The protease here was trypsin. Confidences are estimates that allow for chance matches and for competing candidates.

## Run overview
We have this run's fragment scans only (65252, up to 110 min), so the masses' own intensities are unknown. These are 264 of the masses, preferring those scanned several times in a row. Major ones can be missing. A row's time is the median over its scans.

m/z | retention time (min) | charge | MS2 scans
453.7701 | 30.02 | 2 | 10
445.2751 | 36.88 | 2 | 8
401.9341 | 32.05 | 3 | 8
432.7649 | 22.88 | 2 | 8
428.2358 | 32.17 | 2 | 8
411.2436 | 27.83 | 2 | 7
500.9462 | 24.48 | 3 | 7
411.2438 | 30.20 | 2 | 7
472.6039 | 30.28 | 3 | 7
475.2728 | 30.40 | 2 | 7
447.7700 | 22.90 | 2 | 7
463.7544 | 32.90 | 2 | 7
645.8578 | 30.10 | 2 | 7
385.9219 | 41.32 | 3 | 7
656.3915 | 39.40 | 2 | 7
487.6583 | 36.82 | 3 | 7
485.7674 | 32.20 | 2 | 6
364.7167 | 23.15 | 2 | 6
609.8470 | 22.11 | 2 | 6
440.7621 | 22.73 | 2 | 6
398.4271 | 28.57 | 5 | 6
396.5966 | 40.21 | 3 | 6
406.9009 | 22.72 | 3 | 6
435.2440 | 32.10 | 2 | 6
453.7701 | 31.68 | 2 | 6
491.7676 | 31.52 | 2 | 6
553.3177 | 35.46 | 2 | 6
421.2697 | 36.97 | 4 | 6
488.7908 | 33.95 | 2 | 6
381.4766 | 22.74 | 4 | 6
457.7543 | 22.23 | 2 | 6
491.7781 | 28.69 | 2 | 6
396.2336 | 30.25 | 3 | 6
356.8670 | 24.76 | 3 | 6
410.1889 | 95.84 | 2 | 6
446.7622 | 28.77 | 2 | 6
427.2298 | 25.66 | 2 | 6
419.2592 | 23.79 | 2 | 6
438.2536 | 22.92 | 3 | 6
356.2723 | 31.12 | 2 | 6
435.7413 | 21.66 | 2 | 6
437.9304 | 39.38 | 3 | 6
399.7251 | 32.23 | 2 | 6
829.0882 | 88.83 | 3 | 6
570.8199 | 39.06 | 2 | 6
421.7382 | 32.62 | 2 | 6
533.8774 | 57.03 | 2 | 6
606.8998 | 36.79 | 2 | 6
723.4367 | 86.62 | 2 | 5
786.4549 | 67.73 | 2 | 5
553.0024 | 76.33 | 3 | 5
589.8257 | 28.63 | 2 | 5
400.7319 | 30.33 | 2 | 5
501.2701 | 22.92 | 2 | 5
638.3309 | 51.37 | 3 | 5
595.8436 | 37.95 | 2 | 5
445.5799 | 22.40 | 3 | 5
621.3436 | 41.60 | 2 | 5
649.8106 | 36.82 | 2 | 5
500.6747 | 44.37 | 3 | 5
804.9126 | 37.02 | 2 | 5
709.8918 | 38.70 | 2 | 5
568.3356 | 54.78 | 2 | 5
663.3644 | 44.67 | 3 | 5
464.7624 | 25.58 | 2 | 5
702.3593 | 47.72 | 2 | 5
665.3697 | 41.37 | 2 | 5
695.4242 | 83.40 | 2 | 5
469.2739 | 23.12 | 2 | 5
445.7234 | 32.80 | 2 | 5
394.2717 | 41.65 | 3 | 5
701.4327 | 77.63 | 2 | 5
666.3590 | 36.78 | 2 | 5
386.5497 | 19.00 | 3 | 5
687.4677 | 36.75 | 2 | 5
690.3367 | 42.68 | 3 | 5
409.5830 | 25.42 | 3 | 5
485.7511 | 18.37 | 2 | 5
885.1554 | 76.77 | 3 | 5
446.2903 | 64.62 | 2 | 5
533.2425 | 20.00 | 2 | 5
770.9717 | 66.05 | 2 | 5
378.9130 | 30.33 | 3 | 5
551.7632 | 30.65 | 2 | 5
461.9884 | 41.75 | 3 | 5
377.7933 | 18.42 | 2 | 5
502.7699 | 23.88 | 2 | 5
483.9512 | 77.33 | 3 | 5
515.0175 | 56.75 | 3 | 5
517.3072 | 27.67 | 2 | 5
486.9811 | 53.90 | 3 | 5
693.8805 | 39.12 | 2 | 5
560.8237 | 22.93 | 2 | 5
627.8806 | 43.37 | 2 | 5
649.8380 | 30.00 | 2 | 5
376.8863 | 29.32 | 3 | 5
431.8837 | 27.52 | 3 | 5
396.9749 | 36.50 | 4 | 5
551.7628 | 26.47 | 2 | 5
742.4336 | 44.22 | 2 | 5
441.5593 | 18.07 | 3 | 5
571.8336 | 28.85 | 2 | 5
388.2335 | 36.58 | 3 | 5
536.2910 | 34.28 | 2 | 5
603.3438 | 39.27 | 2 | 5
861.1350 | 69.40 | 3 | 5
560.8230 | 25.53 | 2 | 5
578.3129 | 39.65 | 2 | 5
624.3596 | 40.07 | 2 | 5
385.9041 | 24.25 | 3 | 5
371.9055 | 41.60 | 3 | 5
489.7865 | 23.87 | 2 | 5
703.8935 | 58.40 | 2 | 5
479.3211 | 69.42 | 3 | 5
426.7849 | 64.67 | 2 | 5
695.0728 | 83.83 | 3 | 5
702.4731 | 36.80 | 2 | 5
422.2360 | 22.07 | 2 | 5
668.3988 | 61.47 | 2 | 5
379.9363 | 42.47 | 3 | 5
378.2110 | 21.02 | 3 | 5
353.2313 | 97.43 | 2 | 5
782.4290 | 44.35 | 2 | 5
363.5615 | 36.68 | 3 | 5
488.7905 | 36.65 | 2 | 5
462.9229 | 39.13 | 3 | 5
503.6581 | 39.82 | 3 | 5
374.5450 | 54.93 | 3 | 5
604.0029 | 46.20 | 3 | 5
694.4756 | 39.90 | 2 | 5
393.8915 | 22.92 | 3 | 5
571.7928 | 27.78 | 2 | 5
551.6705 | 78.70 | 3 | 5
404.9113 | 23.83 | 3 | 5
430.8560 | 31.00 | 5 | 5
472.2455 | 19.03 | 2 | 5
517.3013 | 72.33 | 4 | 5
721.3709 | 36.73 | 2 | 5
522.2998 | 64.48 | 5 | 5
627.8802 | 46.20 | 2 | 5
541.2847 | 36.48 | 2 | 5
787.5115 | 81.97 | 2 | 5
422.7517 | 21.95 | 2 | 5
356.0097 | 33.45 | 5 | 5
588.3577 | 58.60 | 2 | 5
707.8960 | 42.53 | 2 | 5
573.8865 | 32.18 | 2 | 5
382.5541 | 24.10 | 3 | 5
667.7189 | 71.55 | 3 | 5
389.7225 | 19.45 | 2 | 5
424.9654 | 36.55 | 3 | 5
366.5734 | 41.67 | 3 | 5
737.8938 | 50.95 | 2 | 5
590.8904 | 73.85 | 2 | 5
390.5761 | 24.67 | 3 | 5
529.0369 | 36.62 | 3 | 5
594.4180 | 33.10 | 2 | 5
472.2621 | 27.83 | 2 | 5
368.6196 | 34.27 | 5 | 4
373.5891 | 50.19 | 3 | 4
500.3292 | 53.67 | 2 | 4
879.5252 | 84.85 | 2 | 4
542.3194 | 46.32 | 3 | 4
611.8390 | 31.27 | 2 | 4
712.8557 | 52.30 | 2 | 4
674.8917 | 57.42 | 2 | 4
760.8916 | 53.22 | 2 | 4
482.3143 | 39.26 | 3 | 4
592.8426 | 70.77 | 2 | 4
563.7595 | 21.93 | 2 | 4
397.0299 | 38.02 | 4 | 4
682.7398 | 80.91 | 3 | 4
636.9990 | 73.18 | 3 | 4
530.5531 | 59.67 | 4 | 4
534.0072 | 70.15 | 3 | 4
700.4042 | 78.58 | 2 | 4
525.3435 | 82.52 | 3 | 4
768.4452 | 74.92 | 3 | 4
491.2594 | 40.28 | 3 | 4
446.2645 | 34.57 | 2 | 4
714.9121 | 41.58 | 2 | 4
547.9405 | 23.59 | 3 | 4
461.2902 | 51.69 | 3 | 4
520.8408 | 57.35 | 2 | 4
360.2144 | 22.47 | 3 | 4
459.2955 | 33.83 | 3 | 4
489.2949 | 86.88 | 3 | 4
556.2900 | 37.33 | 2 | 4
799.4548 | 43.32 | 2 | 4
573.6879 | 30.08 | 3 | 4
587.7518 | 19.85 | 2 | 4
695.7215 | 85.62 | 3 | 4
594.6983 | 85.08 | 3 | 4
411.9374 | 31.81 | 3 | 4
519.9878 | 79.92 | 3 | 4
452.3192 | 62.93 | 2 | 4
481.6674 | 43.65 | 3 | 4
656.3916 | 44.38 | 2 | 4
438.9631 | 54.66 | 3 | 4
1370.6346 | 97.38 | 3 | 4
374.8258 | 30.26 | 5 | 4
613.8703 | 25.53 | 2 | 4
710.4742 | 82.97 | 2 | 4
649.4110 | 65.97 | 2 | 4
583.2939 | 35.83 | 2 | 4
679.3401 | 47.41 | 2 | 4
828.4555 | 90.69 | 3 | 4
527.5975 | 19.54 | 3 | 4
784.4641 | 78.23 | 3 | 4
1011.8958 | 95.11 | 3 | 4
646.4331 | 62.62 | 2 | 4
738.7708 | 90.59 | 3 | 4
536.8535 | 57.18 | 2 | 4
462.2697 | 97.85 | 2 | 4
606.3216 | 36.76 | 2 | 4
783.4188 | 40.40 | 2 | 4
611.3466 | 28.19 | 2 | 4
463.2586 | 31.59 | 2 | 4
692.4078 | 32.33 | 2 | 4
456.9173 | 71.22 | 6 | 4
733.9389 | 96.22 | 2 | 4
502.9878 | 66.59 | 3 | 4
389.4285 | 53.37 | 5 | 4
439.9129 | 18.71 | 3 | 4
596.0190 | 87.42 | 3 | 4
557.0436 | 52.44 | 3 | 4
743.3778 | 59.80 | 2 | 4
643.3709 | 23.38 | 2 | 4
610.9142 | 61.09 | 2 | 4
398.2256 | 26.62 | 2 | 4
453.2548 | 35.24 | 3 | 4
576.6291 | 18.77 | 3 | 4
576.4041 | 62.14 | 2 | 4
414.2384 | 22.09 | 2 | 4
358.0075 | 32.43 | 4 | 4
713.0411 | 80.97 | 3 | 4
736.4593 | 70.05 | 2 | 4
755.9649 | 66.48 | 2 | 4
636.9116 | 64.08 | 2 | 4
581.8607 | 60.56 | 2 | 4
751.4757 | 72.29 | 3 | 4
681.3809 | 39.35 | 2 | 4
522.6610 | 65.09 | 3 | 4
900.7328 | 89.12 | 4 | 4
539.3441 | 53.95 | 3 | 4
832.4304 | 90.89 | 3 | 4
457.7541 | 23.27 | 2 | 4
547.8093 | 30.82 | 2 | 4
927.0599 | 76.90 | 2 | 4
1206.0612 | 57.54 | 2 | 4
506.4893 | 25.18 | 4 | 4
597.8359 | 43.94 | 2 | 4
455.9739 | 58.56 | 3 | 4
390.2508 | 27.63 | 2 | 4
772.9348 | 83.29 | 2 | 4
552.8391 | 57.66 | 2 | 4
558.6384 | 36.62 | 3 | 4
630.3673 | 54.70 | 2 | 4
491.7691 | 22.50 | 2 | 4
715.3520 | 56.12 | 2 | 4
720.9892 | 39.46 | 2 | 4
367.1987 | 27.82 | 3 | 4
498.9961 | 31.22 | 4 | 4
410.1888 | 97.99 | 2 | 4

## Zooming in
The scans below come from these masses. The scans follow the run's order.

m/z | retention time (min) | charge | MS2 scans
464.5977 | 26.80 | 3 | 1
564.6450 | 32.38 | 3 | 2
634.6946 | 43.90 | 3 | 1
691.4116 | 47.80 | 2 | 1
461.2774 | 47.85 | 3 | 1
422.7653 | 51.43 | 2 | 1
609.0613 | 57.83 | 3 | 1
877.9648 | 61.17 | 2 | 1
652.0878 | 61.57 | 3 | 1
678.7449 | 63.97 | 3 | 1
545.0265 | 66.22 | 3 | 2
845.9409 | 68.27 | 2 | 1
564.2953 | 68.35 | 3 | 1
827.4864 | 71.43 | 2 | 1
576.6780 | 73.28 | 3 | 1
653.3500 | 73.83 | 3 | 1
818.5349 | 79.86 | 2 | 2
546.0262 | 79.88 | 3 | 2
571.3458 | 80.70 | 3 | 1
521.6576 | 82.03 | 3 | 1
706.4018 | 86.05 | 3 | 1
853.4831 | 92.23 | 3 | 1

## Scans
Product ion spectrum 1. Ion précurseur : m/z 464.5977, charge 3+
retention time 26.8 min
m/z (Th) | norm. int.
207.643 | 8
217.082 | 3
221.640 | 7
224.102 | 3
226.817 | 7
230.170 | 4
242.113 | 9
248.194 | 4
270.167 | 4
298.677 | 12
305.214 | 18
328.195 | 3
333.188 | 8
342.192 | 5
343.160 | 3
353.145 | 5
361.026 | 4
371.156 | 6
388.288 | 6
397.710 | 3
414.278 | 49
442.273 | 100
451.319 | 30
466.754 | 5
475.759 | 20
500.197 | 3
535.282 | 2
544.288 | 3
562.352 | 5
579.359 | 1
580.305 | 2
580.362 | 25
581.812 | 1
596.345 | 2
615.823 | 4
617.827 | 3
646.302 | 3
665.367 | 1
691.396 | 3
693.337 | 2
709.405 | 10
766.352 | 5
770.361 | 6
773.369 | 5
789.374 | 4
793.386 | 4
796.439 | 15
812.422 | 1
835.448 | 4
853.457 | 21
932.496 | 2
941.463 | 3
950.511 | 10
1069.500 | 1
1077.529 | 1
Likeliest peptide: [TMTpro]-HPGSEEK[TMTpro]
Estimated confidence: high
Interpreted peaks:
451.319 → y1
580.362 → y2
709.405 → y3
796.439 → y4
853.457 → y5
950.511 → y6
475.759 → y6++
442.273 → b1
221.640 → b1++
270.167 → b2++
596.345 → b3
298.677 → b3++
342.192 → b4++
812.422 → b5
941.463 → b6
562.352 → y2-H2O
691.396 → y3-H2O
835.448 → y5-H2O
932.496 → y6-H2O
466.754 → y6-H2O++
665.367 → b4-H2O
333.188 → b4-H2O++
397.710 → b5-H2O++
414.278 → a1
217.082 → internal SE
224.102 → internal PGS-H2O
242.113 → internal PGS
371.156 → internal PGSE
500.197 → internal PGSEE
305.214 → intact tag

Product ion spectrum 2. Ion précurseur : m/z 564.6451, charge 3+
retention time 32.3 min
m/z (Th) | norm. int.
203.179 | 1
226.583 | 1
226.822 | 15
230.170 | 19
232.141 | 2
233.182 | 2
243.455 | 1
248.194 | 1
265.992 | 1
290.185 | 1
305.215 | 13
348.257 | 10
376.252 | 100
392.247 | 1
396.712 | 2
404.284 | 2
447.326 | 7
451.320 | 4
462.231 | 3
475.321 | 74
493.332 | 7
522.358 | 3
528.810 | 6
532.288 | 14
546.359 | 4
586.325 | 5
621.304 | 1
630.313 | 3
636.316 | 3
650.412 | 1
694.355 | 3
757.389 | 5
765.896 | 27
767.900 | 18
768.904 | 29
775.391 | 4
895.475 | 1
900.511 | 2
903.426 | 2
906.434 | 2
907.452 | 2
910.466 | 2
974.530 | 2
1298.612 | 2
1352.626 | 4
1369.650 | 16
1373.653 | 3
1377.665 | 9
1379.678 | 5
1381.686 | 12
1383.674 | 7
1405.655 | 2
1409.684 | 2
Likeliest peptide: [TMTpro]-SEDRYSQAK[TMTpro]
Estimated confidence: fairly high
Interpreted peaks:
451.320 → y1
522.358 → y2
650.412 → y3
900.511 → y5
528.810 → y6++
586.325 → y7++
392.247 → b1
636.316 → b3
396.712 → b4++
621.304 → b8++
775.391 → b4-NH3
305.215 → intact tag

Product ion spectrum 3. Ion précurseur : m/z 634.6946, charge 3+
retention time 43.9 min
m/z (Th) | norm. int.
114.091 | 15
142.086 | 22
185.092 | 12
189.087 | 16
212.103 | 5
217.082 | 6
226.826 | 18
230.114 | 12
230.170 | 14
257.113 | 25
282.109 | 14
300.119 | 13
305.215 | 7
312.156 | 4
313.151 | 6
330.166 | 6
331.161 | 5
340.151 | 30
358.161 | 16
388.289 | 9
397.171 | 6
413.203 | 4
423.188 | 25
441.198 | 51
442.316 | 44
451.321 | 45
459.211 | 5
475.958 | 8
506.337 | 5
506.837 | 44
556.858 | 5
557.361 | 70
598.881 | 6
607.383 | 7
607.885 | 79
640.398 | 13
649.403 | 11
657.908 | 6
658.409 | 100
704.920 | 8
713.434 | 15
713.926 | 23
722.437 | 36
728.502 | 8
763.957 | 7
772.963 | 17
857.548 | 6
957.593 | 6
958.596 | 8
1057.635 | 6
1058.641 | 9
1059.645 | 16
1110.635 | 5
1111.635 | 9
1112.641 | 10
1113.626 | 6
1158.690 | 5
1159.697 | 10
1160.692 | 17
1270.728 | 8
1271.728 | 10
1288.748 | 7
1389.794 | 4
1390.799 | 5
Likeliest peptide: [Acetyl]-VDTTQTTTEK[TMTpro]K[TMTpro]
Estimated confidence: high
Interpreted peaks:
451.321 → y1
442.316 → y2++
506.837 → y3++
557.361 → y4++
607.885 → y5++
658.409 → y6++
722.437 → y7++
772.963 → y8++
142.086 → b1
257.113 → b2
358.161 → b3
459.211 → b4
598.881 → y5-H2O++
649.403 → y6-H2O++
713.434 → y7-H2O++
713.926 → y7-NH3++
763.957 → y8-H2O++
340.151 → b3-H2O
441.198 → b4-H2O
114.091 → a1
330.166 → a3
189.087 → internal DT-CO
212.103 → internal TQ-H2O
217.082 → internal DT
230.114 → internal TQ
313.151 → internal TTQ-H2O
331.161 → internal TTQ
305.215 → intact tag

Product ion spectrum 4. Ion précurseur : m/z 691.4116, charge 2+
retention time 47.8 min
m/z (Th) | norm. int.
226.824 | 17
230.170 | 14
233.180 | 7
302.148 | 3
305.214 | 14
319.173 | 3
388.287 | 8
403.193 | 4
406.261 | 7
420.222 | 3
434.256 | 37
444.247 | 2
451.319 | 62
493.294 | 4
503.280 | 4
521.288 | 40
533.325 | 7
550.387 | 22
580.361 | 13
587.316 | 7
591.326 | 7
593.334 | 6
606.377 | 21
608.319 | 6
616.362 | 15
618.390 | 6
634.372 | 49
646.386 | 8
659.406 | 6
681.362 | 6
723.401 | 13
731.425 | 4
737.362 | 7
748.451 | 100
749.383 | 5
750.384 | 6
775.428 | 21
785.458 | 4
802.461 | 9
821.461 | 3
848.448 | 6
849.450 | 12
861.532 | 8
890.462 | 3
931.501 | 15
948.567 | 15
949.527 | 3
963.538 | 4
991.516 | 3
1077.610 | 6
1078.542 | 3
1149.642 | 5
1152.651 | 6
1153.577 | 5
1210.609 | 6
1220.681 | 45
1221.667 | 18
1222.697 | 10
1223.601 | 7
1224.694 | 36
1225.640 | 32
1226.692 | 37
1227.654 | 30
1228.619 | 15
Likeliest peptide: [TMTpro]-ESLPAEK[TMTpro]
Estimated confidence: high
Interpreted peaks:
451.319 → y1
580.361 → y2
748.451 → y4
861.532 → y5
948.567 → y6
434.256 → b1
521.288 → b2
634.372 → b3
731.425 → b4
802.461 → b5
931.501 → b6
503.280 → b2-H2O
616.362 → b3-H2O
406.261 → a1
493.294 → a2
606.377 → a3
305.214 → intact tag

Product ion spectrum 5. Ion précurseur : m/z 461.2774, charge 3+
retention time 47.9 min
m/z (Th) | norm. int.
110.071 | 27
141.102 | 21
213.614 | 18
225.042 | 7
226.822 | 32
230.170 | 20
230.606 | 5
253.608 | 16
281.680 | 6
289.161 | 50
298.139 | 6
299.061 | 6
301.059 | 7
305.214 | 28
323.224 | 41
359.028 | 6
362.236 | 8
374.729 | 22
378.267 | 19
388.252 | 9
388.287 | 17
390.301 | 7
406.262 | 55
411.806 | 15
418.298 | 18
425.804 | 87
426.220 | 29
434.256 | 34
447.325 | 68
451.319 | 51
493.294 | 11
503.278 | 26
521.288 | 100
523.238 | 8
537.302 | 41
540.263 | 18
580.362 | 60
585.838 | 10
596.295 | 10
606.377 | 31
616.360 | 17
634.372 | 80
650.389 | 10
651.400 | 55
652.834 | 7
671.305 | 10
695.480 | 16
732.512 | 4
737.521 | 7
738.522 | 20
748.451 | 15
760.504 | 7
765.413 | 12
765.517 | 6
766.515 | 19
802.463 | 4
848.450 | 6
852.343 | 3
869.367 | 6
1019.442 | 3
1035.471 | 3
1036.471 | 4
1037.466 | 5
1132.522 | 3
The same neutral mass as scan 4, in a different charge state and at about the same time. Recurring here: that scan's b1, b2, b3, b5, y1, y2 and y4.
Likeliest peptide: [TMTpro]-ESLPAEK[TMTpro]
Estimated confidence: high
Interpreted peaks:
451.319 → y1
580.362 → y2
651.400 → y3
748.451 → y4
374.729 → y4++
434.256 → b1
521.288 → b2
634.372 → b3
802.463 → b5
281.680 → y2-H2O++
503.278 → b2-H2O
616.360 → b3-H2O
406.262 → a1
493.294 → a2
606.377 → a3
298.139 → internal PAE
305.214 → intact tag

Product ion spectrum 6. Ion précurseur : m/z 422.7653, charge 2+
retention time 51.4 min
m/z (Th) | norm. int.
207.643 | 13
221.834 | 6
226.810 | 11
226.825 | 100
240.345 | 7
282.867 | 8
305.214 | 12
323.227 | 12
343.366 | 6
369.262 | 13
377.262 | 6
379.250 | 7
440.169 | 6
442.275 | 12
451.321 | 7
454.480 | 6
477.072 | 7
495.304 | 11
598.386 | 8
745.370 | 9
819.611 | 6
Likeliest peptide: unidentified

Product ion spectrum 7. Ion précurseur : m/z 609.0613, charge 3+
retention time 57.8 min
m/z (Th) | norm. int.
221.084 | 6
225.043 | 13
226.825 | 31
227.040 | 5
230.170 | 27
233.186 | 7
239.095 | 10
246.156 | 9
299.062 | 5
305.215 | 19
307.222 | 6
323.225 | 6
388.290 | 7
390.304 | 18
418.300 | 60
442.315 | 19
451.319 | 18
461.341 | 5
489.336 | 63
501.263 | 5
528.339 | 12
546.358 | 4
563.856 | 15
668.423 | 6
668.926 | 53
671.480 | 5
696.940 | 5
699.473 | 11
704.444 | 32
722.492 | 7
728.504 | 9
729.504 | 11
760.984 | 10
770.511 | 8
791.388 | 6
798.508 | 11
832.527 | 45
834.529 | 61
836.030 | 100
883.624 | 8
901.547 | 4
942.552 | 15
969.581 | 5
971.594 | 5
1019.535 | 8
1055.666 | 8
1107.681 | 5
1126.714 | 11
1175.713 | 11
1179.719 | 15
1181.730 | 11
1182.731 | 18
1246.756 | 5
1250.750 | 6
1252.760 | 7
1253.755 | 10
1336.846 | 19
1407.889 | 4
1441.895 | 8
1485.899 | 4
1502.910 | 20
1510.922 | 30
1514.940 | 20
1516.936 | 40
Likeliest peptide: [TMTpro]-LAPIAGDK[TMTpro]K[TMTpro]
Estimated confidence: high
Interpreted peaks:
451.319 → y1
883.624 → y2
442.315 → y2++
1055.666 → y4
528.339 → y4++
1126.714 → y5
563.856 → y5++
1336.846 → y7
668.926 → y7++
1407.889 → y8
704.444 → y8++
418.300 → b1
489.336 → b2
699.473 → b4
770.511 → b5
942.552 → b7
390.304 → a1
461.341 → a2
671.480 → a4
305.215 → intact tag

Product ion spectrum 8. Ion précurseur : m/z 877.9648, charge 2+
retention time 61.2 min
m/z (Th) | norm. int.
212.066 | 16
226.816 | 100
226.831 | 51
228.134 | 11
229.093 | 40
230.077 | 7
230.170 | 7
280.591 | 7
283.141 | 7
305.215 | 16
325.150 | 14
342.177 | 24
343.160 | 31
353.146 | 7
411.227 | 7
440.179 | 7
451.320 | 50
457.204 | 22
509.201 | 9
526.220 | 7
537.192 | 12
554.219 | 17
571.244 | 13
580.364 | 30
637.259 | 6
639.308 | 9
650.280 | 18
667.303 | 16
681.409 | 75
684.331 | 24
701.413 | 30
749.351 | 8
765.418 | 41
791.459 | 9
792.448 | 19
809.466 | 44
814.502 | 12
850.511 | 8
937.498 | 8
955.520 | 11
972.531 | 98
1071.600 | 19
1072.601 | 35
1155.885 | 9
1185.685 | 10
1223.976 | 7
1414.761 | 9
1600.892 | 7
Likeliest peptide: NNLDNLVYQTEK[TMTpro]
Estimated confidence: high
Interpreted peaks:
451.320 → y1
580.364 → y2
681.409 → y3
809.466 → y4
972.531 → y5
1071.600 → y6
229.093 → b2
342.177 → b3
457.204 → b4
571.244 → b5
684.331 → b6
791.459 → y4-H2O
792.448 → y4-NH3
212.066 → b2-NH3
325.150 → b3-NH3
440.179 → b4-NH3
554.219 → b5-NH3
667.303 → b6-NH3
228.134 → internal NL
230.077 → internal DN
343.160 → internal NLD
305.215 → intact tag

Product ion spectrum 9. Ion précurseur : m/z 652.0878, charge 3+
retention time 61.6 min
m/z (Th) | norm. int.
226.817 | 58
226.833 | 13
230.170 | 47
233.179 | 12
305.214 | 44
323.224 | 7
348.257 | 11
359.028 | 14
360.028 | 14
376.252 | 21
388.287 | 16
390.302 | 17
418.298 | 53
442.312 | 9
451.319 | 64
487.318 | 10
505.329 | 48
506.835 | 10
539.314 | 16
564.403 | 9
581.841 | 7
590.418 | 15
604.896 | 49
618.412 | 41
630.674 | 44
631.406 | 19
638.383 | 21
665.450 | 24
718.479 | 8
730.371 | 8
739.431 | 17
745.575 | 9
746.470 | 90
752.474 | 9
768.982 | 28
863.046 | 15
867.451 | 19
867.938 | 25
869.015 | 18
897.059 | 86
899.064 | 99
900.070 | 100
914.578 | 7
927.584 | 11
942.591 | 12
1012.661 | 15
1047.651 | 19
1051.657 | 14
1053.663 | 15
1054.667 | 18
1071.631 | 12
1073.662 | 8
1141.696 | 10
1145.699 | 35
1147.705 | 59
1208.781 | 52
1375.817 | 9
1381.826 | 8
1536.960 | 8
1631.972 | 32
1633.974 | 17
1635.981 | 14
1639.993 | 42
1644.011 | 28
Likeliest peptide: [TMTpro]-LSIQPVEK[TMTpro]K[TMTpro]
Estimated confidence: high
Interpreted peaks:
451.319 → y1
442.312 → y2++
1012.661 → y3
506.835 → y3++
1208.781 → y5
604.896 → y5++
1536.960 → y8
768.982 → y8++
418.298 → b1
505.329 → b2
618.412 → b3
746.470 → b4
942.591 → b6
1071.631 → b7
752.474 → b8++
487.318 → b2-H2O
390.302 → a1
590.418 → a3
718.479 → a4
305.214 → intact tag

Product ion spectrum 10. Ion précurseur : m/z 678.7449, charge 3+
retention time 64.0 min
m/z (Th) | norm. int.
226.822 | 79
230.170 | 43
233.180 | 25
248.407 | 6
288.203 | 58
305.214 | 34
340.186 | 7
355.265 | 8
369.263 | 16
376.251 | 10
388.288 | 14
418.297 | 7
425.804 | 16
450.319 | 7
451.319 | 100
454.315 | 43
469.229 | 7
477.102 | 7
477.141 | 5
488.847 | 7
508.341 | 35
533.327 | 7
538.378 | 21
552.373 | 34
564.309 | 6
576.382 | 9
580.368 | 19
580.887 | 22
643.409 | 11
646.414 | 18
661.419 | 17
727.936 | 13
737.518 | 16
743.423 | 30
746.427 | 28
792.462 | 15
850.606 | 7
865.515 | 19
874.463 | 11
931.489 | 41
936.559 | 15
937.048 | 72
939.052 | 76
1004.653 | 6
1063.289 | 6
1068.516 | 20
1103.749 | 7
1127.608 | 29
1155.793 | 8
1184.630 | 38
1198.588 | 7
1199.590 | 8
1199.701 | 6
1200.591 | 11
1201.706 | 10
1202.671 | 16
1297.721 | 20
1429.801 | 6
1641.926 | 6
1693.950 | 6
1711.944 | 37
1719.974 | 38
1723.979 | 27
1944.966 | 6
Likeliest peptide: [TMTpro]-K[TMTpro]LGPVGMYEK[TMTpro]
Estimated confidence: high
Interpreted peaks:
451.319 → y1
580.368 → y2
743.423 → y3
874.463 → y4
931.489 → y5
1127.608 → y7
564.309 → y7++
1184.630 → y8
1297.721 → y9
737.518 → b1
369.263 → b1++
850.606 → b2
425.804 → b2++
454.315 → b3++
1103.749 → b5
552.373 → b5++
580.887 → b6++
646.414 → b7++
727.936 → b8++
792.462 → b9++
305.214 → intact tag

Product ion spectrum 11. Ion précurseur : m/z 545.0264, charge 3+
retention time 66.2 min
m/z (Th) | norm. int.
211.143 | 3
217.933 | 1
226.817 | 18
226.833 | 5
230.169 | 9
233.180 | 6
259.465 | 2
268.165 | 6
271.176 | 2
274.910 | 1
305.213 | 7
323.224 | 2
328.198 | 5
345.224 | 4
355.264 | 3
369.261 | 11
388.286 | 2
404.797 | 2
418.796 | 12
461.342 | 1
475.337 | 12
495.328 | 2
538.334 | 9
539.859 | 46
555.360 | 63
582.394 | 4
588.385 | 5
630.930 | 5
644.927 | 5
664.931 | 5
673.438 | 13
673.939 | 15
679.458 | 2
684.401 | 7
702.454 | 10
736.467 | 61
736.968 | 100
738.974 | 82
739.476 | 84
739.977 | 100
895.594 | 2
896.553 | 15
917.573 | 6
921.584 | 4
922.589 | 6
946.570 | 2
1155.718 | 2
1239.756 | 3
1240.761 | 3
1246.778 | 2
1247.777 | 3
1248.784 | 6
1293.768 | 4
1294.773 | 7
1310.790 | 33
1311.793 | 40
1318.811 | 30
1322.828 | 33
Likeliest peptide: [TMTpro]-K[TMTpro]VLEPLGIR
Estimated confidence: low
Next best: [TMTpro]-K[TMTpro]VLEPLGLR (very low)
Mass alone cannot separate the I and L versions.
Interpreted peaks for the leading candidate:
345.224 → y3
555.360 → y5
684.401 → y6
896.553 → y8
369.261 → b1++
418.796 → b2++
475.337 → b3++
539.859 → b4++
588.385 → b5++
644.927 → b6++
673.438 → b7++
271.176 → y2-NH3
328.198 → y3-NH3
538.334 → y5-NH3
268.165 → internal PLG
305.213 → intact tag
673.939 → b7++ 13C

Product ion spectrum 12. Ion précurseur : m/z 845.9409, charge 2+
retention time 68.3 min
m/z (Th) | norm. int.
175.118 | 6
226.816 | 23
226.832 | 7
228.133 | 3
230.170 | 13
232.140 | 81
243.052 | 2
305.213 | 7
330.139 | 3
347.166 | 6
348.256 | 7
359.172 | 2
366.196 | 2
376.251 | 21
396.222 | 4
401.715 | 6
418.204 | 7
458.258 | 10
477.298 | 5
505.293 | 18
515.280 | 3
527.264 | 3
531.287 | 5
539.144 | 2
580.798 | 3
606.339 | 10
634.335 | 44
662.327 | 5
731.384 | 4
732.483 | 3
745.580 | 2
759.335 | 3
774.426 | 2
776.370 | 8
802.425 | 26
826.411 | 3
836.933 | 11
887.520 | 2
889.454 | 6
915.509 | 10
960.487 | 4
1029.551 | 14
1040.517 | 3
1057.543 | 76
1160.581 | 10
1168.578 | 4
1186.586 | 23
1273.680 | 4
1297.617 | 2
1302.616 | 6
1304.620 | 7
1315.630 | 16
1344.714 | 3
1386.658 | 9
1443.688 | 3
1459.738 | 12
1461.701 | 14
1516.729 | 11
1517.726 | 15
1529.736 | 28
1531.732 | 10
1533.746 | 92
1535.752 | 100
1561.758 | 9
Likeliest peptide: [TMTpro]-AEEPALNMLADGR
Estimated confidence: high
Interpreted peaks:
175.118 → y1
232.140 → y2
347.166 → y3
418.204 → y4
531.287 → y5
662.327 → y6
776.370 → y7
889.454 → y8
960.487 → y9
1057.543 → y10
1186.586 → y11
1315.630 → y12
376.251 → b1
505.293 → b2
634.335 → b3
731.384 → b4
802.425 → b5
915.509 → b6
1029.551 → b7
1160.581 → b8
1273.680 → b9
1344.714 → b10
1459.738 → b11
330.139 → y3-NH3
1040.517 → y10-NH3
1168.578 → y11-H2O
1297.617 → y12-H2O
348.256 → a1
477.298 → a2
606.339 → a3
774.426 → a5
887.520 → a6
836.933 → precursor-H2O++
228.133 → internal LN
359.172 → internal LNM
396.222 → internal PALN
527.264 → internal PALNM
305.213 → intact tag

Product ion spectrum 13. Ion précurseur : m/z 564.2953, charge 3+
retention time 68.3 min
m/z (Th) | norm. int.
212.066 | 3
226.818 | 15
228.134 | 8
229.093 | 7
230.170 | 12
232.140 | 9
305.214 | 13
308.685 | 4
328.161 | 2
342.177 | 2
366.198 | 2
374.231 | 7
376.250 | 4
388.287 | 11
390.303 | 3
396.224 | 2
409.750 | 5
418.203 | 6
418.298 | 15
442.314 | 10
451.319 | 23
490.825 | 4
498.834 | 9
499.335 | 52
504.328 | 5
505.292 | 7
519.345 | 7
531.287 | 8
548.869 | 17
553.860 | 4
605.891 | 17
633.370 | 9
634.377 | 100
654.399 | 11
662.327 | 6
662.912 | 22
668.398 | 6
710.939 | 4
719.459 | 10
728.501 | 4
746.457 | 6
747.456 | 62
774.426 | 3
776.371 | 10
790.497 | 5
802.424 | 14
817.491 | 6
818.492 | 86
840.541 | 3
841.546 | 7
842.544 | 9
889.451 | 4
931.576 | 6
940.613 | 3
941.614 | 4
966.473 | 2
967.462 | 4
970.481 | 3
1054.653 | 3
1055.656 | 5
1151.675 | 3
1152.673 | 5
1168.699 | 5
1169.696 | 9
Same neutral mass as scan 12, at another charge and at about the same time. Shared peaks include scan 12's b2, b5, y2, y4, y5, y6, y7 and y8.
Likeliest peptide: [TMTpro]-AEEPALNMLADGR
Estimated confidence: fairly high
Interpreted peaks:
232.140 → y2
418.203 → y4
531.287 → y5
662.327 → y6
776.371 → y7
889.451 → y8
376.250 → b1
505.292 → b2
802.424 → b5
774.426 → a5
305.214 → intact tag

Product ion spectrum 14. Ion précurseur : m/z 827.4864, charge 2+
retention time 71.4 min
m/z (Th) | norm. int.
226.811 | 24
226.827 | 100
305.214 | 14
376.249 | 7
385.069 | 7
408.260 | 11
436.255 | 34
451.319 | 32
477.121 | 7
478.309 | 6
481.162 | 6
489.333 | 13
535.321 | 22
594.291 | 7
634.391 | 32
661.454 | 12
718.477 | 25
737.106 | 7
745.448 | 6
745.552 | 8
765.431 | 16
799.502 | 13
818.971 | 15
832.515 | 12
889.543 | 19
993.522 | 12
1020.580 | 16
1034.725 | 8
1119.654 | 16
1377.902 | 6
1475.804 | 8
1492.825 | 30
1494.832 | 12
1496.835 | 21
Likeliest peptide: [TMTpro]-MVVMGNGPLK[TMTpro]
Estimated confidence: high
Interpreted peaks:
451.319 → y1
661.454 → y3
718.477 → y4
832.515 → y5
889.543 → y6
1020.580 → y7
1119.654 → y8
436.255 → b1
535.321 → b2
634.391 → b3
765.431 → b4
993.522 → b7
408.260 → a1
818.971 → precursor-NH3++
305.214 → intact tag

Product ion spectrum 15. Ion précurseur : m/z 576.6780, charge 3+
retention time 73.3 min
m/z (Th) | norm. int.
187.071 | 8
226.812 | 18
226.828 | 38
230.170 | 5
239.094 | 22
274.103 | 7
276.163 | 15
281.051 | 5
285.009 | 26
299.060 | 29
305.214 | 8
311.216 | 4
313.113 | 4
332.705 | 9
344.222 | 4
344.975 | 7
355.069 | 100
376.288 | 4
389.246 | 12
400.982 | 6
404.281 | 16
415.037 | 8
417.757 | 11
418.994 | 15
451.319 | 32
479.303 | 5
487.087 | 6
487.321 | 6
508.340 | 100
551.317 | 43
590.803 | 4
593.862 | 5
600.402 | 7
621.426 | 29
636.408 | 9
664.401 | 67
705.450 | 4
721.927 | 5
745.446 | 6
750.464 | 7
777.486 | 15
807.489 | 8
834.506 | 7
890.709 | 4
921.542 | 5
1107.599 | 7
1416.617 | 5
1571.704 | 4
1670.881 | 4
Likeliest peptide: [TMTpro]-VM[Oxidation]LLGSGELGK[TMTpro]
Estimated confidence: high
Interpreted peaks:
451.319 → y1
508.340 → y2
621.426 → y3
311.216 → y3++
750.464 → y4
807.489 → y5
404.281 → b1
551.317 → b2
664.401 → b3
777.486 → b4
834.506 → b5
921.542 → b6
1107.599 → b8
487.321 → b2-CH4SO
600.402 → b3-CH4SO
376.288 → a1
636.408 → a3
187.071 → internal GE
274.103 → internal SGE
305.214 → intact tag

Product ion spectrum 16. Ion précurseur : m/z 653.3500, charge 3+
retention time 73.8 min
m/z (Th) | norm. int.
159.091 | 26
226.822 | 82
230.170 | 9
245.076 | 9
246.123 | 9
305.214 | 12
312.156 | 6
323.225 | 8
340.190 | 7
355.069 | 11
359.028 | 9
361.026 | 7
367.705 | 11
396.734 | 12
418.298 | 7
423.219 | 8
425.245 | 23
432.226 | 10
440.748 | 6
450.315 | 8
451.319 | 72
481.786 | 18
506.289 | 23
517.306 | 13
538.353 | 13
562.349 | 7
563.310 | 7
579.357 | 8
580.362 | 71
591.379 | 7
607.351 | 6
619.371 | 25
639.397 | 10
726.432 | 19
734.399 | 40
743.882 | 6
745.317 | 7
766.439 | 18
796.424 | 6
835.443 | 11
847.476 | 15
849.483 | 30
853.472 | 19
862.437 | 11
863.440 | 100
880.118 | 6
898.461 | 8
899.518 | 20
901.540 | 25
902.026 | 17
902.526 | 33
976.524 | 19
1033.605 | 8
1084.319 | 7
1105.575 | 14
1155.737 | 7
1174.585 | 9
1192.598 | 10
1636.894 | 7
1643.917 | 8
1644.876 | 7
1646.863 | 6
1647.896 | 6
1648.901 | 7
Likeliest peptide: [TMTpro]-SNLDELESWEK[TMTpro]
Estimated confidence: high
Interpreted peaks:
451.319 → y1
580.362 → y2
766.439 → y3
853.472 → y4
506.289 → b2
619.371 → b3
734.399 → b4
863.440 → b5
976.524 → b6
1105.575 → b7
1192.598 → b8
562.349 → y2-H2O
1174.585 → b8-H2O
591.379 → a3
835.443 → a5
245.076 → internal DE
159.091 → immonium W
305.214 → intact tag

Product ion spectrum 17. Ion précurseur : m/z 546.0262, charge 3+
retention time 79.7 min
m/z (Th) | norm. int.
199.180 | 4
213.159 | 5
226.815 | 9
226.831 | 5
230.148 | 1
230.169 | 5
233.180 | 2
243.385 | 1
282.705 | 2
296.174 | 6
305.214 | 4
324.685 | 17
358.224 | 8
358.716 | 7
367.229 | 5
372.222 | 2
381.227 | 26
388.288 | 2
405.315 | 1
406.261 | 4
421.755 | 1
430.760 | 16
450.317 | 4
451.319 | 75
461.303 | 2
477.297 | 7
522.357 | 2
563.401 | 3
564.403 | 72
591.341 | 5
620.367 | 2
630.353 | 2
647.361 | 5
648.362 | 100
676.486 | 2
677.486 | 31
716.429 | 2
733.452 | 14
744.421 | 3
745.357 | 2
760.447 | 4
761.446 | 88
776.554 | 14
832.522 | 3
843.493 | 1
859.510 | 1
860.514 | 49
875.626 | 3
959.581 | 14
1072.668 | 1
Likeliest peptide: [TMTpro]-TANGIVVLIK[TMTpro]
Estimated confidence: high
Interpreted peaks:
451.319 → y1
564.403 → y2
282.705 → y2++
677.486 → y3
776.554 → y4
875.626 → y5
406.261 → b1
477.297 → b2
591.341 → b3
648.362 → b4
761.446 → b5
860.514 → b6
959.581 → b7
1072.668 → b8
630.353 → b4-H2O
744.421 → b5-NH3
843.493 → b6-NH3
620.367 → a4
733.452 → a5
832.522 → a6
213.159 → internal IV
305.214 → intact tag

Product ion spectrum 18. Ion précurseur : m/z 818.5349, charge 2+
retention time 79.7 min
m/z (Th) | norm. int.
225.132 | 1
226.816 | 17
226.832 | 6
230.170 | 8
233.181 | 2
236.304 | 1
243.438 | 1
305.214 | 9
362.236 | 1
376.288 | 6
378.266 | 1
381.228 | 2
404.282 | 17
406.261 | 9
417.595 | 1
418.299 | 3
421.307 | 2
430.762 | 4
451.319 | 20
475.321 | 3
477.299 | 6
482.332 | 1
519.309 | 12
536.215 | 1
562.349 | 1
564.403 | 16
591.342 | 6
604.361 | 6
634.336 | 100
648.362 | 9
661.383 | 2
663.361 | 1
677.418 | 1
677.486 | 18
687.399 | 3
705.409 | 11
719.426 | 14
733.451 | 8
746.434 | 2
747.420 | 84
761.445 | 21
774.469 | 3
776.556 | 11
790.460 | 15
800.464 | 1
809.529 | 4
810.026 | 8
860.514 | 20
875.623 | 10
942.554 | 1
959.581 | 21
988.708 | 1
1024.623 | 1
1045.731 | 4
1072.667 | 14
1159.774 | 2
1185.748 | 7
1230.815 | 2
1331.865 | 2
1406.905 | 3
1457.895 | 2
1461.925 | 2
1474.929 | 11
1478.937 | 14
The same neutral mass as scan 17, at another charge and at about the same time. Shared peaks include that scan's b6, b7, b8, y1, y2, y3, y4 and y5.
Likeliest peptide: [TMTpro]-TANGIVVLIK[TMTpro]
Estimated confidence: high
Interpreted peaks:
451.319 → y1
564.403 → y2
677.486 → y3
776.556 → y4
875.623 → y5
988.708 → y6
1045.731 → y7
1159.774 → y8
1230.815 → y9
406.261 → b1
477.299 → b2
591.342 → b3
648.362 → b4
761.445 → b5
860.514 → b6
959.581 → b7
1072.667 → b8
1185.748 → b9
942.554 → b7-NH3
378.266 → a1
733.451 → a5
809.529 → precursor-H2O++
810.026 → precursor-NH3++
305.214 → intact tag

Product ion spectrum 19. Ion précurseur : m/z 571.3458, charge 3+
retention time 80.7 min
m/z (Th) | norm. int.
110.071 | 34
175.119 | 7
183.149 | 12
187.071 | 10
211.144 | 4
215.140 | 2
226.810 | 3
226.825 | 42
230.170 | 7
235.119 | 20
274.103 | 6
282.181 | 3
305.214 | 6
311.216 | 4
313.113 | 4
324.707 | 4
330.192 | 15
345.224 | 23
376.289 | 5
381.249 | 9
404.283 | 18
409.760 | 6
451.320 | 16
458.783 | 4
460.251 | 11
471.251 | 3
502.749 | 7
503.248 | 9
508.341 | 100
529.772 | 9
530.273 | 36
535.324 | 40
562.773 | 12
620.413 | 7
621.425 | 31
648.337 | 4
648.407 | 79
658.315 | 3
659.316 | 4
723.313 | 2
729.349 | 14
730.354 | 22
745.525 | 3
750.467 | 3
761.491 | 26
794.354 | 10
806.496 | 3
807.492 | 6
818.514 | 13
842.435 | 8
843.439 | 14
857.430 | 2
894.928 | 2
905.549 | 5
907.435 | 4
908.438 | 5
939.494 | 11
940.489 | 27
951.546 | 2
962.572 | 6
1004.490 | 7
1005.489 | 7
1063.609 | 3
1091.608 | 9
Compared with scan 15, the neutral mass is about 16.00 Da lighter. The peaks in common include that scan's b1, y1, y2, y3, y3++, y4 and y5. Shifted by that mass: that scan's b2 to 535.324, b3 to 648.407, b4 to 761.491, b5 to 818.514, b6 to 905.549.
Likeliest peptide: [TMTpro]-VMLLGSGELGK[TMTpro]
Estimated confidence: high
Interpreted peaks:
451.320 → y1
508.341 → y2
621.425 → y3
311.216 → y3++
750.467 → y4
807.492 → y5
951.546 → y7
404.283 → b1
535.324 → b2
648.407 → b3
761.491 → b4
818.514 → b5
905.549 → b6
962.572 → b7
1091.608 → b8
376.289 → a1
620.413 → a3
1063.609 → a8
187.071 → internal GE
274.103 → internal SGE
305.214 → intact tag

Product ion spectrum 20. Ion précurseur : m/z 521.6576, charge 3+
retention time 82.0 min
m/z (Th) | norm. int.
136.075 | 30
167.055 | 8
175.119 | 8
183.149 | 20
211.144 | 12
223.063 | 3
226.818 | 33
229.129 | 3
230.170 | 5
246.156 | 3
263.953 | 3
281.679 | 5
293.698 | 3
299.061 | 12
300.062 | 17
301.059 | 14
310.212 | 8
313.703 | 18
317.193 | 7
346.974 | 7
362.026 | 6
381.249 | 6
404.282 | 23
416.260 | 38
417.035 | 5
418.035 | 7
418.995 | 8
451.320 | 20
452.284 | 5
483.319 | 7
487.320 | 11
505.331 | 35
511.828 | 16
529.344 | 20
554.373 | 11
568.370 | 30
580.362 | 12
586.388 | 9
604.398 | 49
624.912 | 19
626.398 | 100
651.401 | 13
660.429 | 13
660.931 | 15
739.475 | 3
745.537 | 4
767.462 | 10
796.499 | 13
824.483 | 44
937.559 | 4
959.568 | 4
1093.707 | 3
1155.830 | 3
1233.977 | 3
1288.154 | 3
Likeliest peptide: [TMTpro]-VTVYGLPIVAAR
Estimated confidence: high
Interpreted peaks:
175.119 → y1
246.156 → y2
317.193 → y3
416.260 → y4
529.344 → y5
626.398 → y6
313.703 → y6++
739.475 → y7
796.499 → y8
959.568 → y9
404.282 → b1
505.331 → b2
604.398 → b3
767.462 → b4
824.483 → b5
937.559 → b6
229.129 → y2-NH3
487.320 → b2-H2O
586.388 → b3-H2O
183.149 → internal LP-CO
211.144 → internal LP
310.212 → internal PIV
381.249 → internal GLPI
452.284 → internal PIVAA
136.075 → immonium Y

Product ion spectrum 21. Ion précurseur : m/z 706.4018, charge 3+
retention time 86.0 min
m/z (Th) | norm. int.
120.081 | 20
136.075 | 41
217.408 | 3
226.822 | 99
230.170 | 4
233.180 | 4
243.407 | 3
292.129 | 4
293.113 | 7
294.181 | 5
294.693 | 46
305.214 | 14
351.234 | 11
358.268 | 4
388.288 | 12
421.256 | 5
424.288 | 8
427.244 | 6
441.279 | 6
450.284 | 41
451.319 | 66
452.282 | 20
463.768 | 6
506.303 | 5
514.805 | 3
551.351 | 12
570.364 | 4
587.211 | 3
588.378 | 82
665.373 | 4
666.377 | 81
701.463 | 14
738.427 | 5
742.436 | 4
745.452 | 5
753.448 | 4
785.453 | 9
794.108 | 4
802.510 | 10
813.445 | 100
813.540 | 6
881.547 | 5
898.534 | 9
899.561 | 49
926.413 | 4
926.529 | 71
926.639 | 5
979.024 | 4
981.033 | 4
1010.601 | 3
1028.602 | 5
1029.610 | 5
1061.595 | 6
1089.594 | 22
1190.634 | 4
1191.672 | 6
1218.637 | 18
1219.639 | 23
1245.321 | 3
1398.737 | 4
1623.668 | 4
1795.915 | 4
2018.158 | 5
Likeliest peptide: [TMTpro]-FVDFLYEPTLHK[TMTpro]
Estimated confidence: high
Interpreted peaks:
451.319 → y1
588.378 → y2
294.693 → y2++
701.463 → y3
351.234 → y3++
802.510 → y4
899.561 → y5
450.284 → y5++
1028.602 → y6
514.805 → y6++
1191.672 → y7
452.282 → b1
551.351 → b2
666.377 → b3
813.445 → b4
926.529 → b5
1089.594 → b6
1218.637 → b7
570.364 → y2-H2O
881.547 → y5-H2O
441.279 → y5-H2O++
1010.601 → y6-H2O
424.288 → a1
785.453 → a4
898.534 → a5
1061.595 → a6
1190.634 → a7
293.113 → internal YE
120.081 → immonium F
136.075 → immonium Y
305.214 → intact tag
1029.610 → y6 13C
1219.639 → b7 13C

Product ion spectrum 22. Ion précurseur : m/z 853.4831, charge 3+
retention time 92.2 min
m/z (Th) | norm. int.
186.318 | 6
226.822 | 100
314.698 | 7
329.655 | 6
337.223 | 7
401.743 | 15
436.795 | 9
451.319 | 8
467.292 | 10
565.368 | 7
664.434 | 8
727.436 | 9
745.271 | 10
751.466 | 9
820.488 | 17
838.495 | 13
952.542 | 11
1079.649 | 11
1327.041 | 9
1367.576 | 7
Likeliest peptide: [TMTpro]-FIVSSIQLIADDPQFEK[TMTpro]
Estimated confidence: high
Interpreted peaks:
451.319 → y1
727.436 → y3
952.542 → y5
565.368 → b2
664.434 → b3
751.466 → b4
838.495 → b5
1079.649 → b7
820.488 → b5-H2O

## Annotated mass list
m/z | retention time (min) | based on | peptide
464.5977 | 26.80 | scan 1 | [TMTpro]-HPGSEEK[TMTpro]
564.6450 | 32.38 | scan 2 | [TMTpro]-SEDRYSQAK[TMTpro]
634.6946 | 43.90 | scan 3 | [Acetyl]-VDTTQTTTEK[TMTpro]K[TMTpro]
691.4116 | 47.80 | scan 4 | [TMTpro]-ESLPAEK[TMTpro]
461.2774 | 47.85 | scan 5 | [TMTpro]-ESLPAEK[TMTpro]
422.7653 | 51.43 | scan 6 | not assigned
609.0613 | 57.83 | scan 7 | [TMTpro]-LAPIAGDK[TMTpro]K[TMTpro]
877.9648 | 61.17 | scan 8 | NNLDNLVYQTEK[TMTpro]
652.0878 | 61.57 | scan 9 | [TMTpro]-LSIQPVEK[TMTpro]K[TMTpro]
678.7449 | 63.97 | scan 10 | [TMTpro]-K[TMTpro]LGPVGMYEK[TMTpro]
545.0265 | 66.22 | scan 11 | [TMTpro]-K[TMTpro]VLEPLGIR (I or L uncertain)
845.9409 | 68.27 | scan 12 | [TMTpro]-AEEPALNMLADGR
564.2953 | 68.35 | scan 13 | [TMTpro]-AEEPALNMLADGR
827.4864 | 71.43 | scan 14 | [TMTpro]-MVVMGNGPLK[TMTpro]
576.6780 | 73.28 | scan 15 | [TMTpro]-VM[Oxidation]LLGSGELGK[TMTpro]
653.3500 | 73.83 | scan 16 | [TMTpro]-SNLDELESWEK[TMTpro]
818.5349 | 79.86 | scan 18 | [TMTpro]-TANGIVVLIK[TMTpro]
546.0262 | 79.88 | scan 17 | [TMTpro]-TANGIVVLIK[TMTpro]
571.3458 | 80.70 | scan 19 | [TMTpro]-VMLLGSGELGK[TMTpro]
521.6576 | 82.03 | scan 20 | [TMTpro]-VTVYGLPIVAAR
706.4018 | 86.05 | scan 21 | [TMTpro]-FVDFLYEPTLHK[TMTpro]
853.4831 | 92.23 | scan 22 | [TMTpro]-FIVSSIQLIADDPQFEK[TMTpro]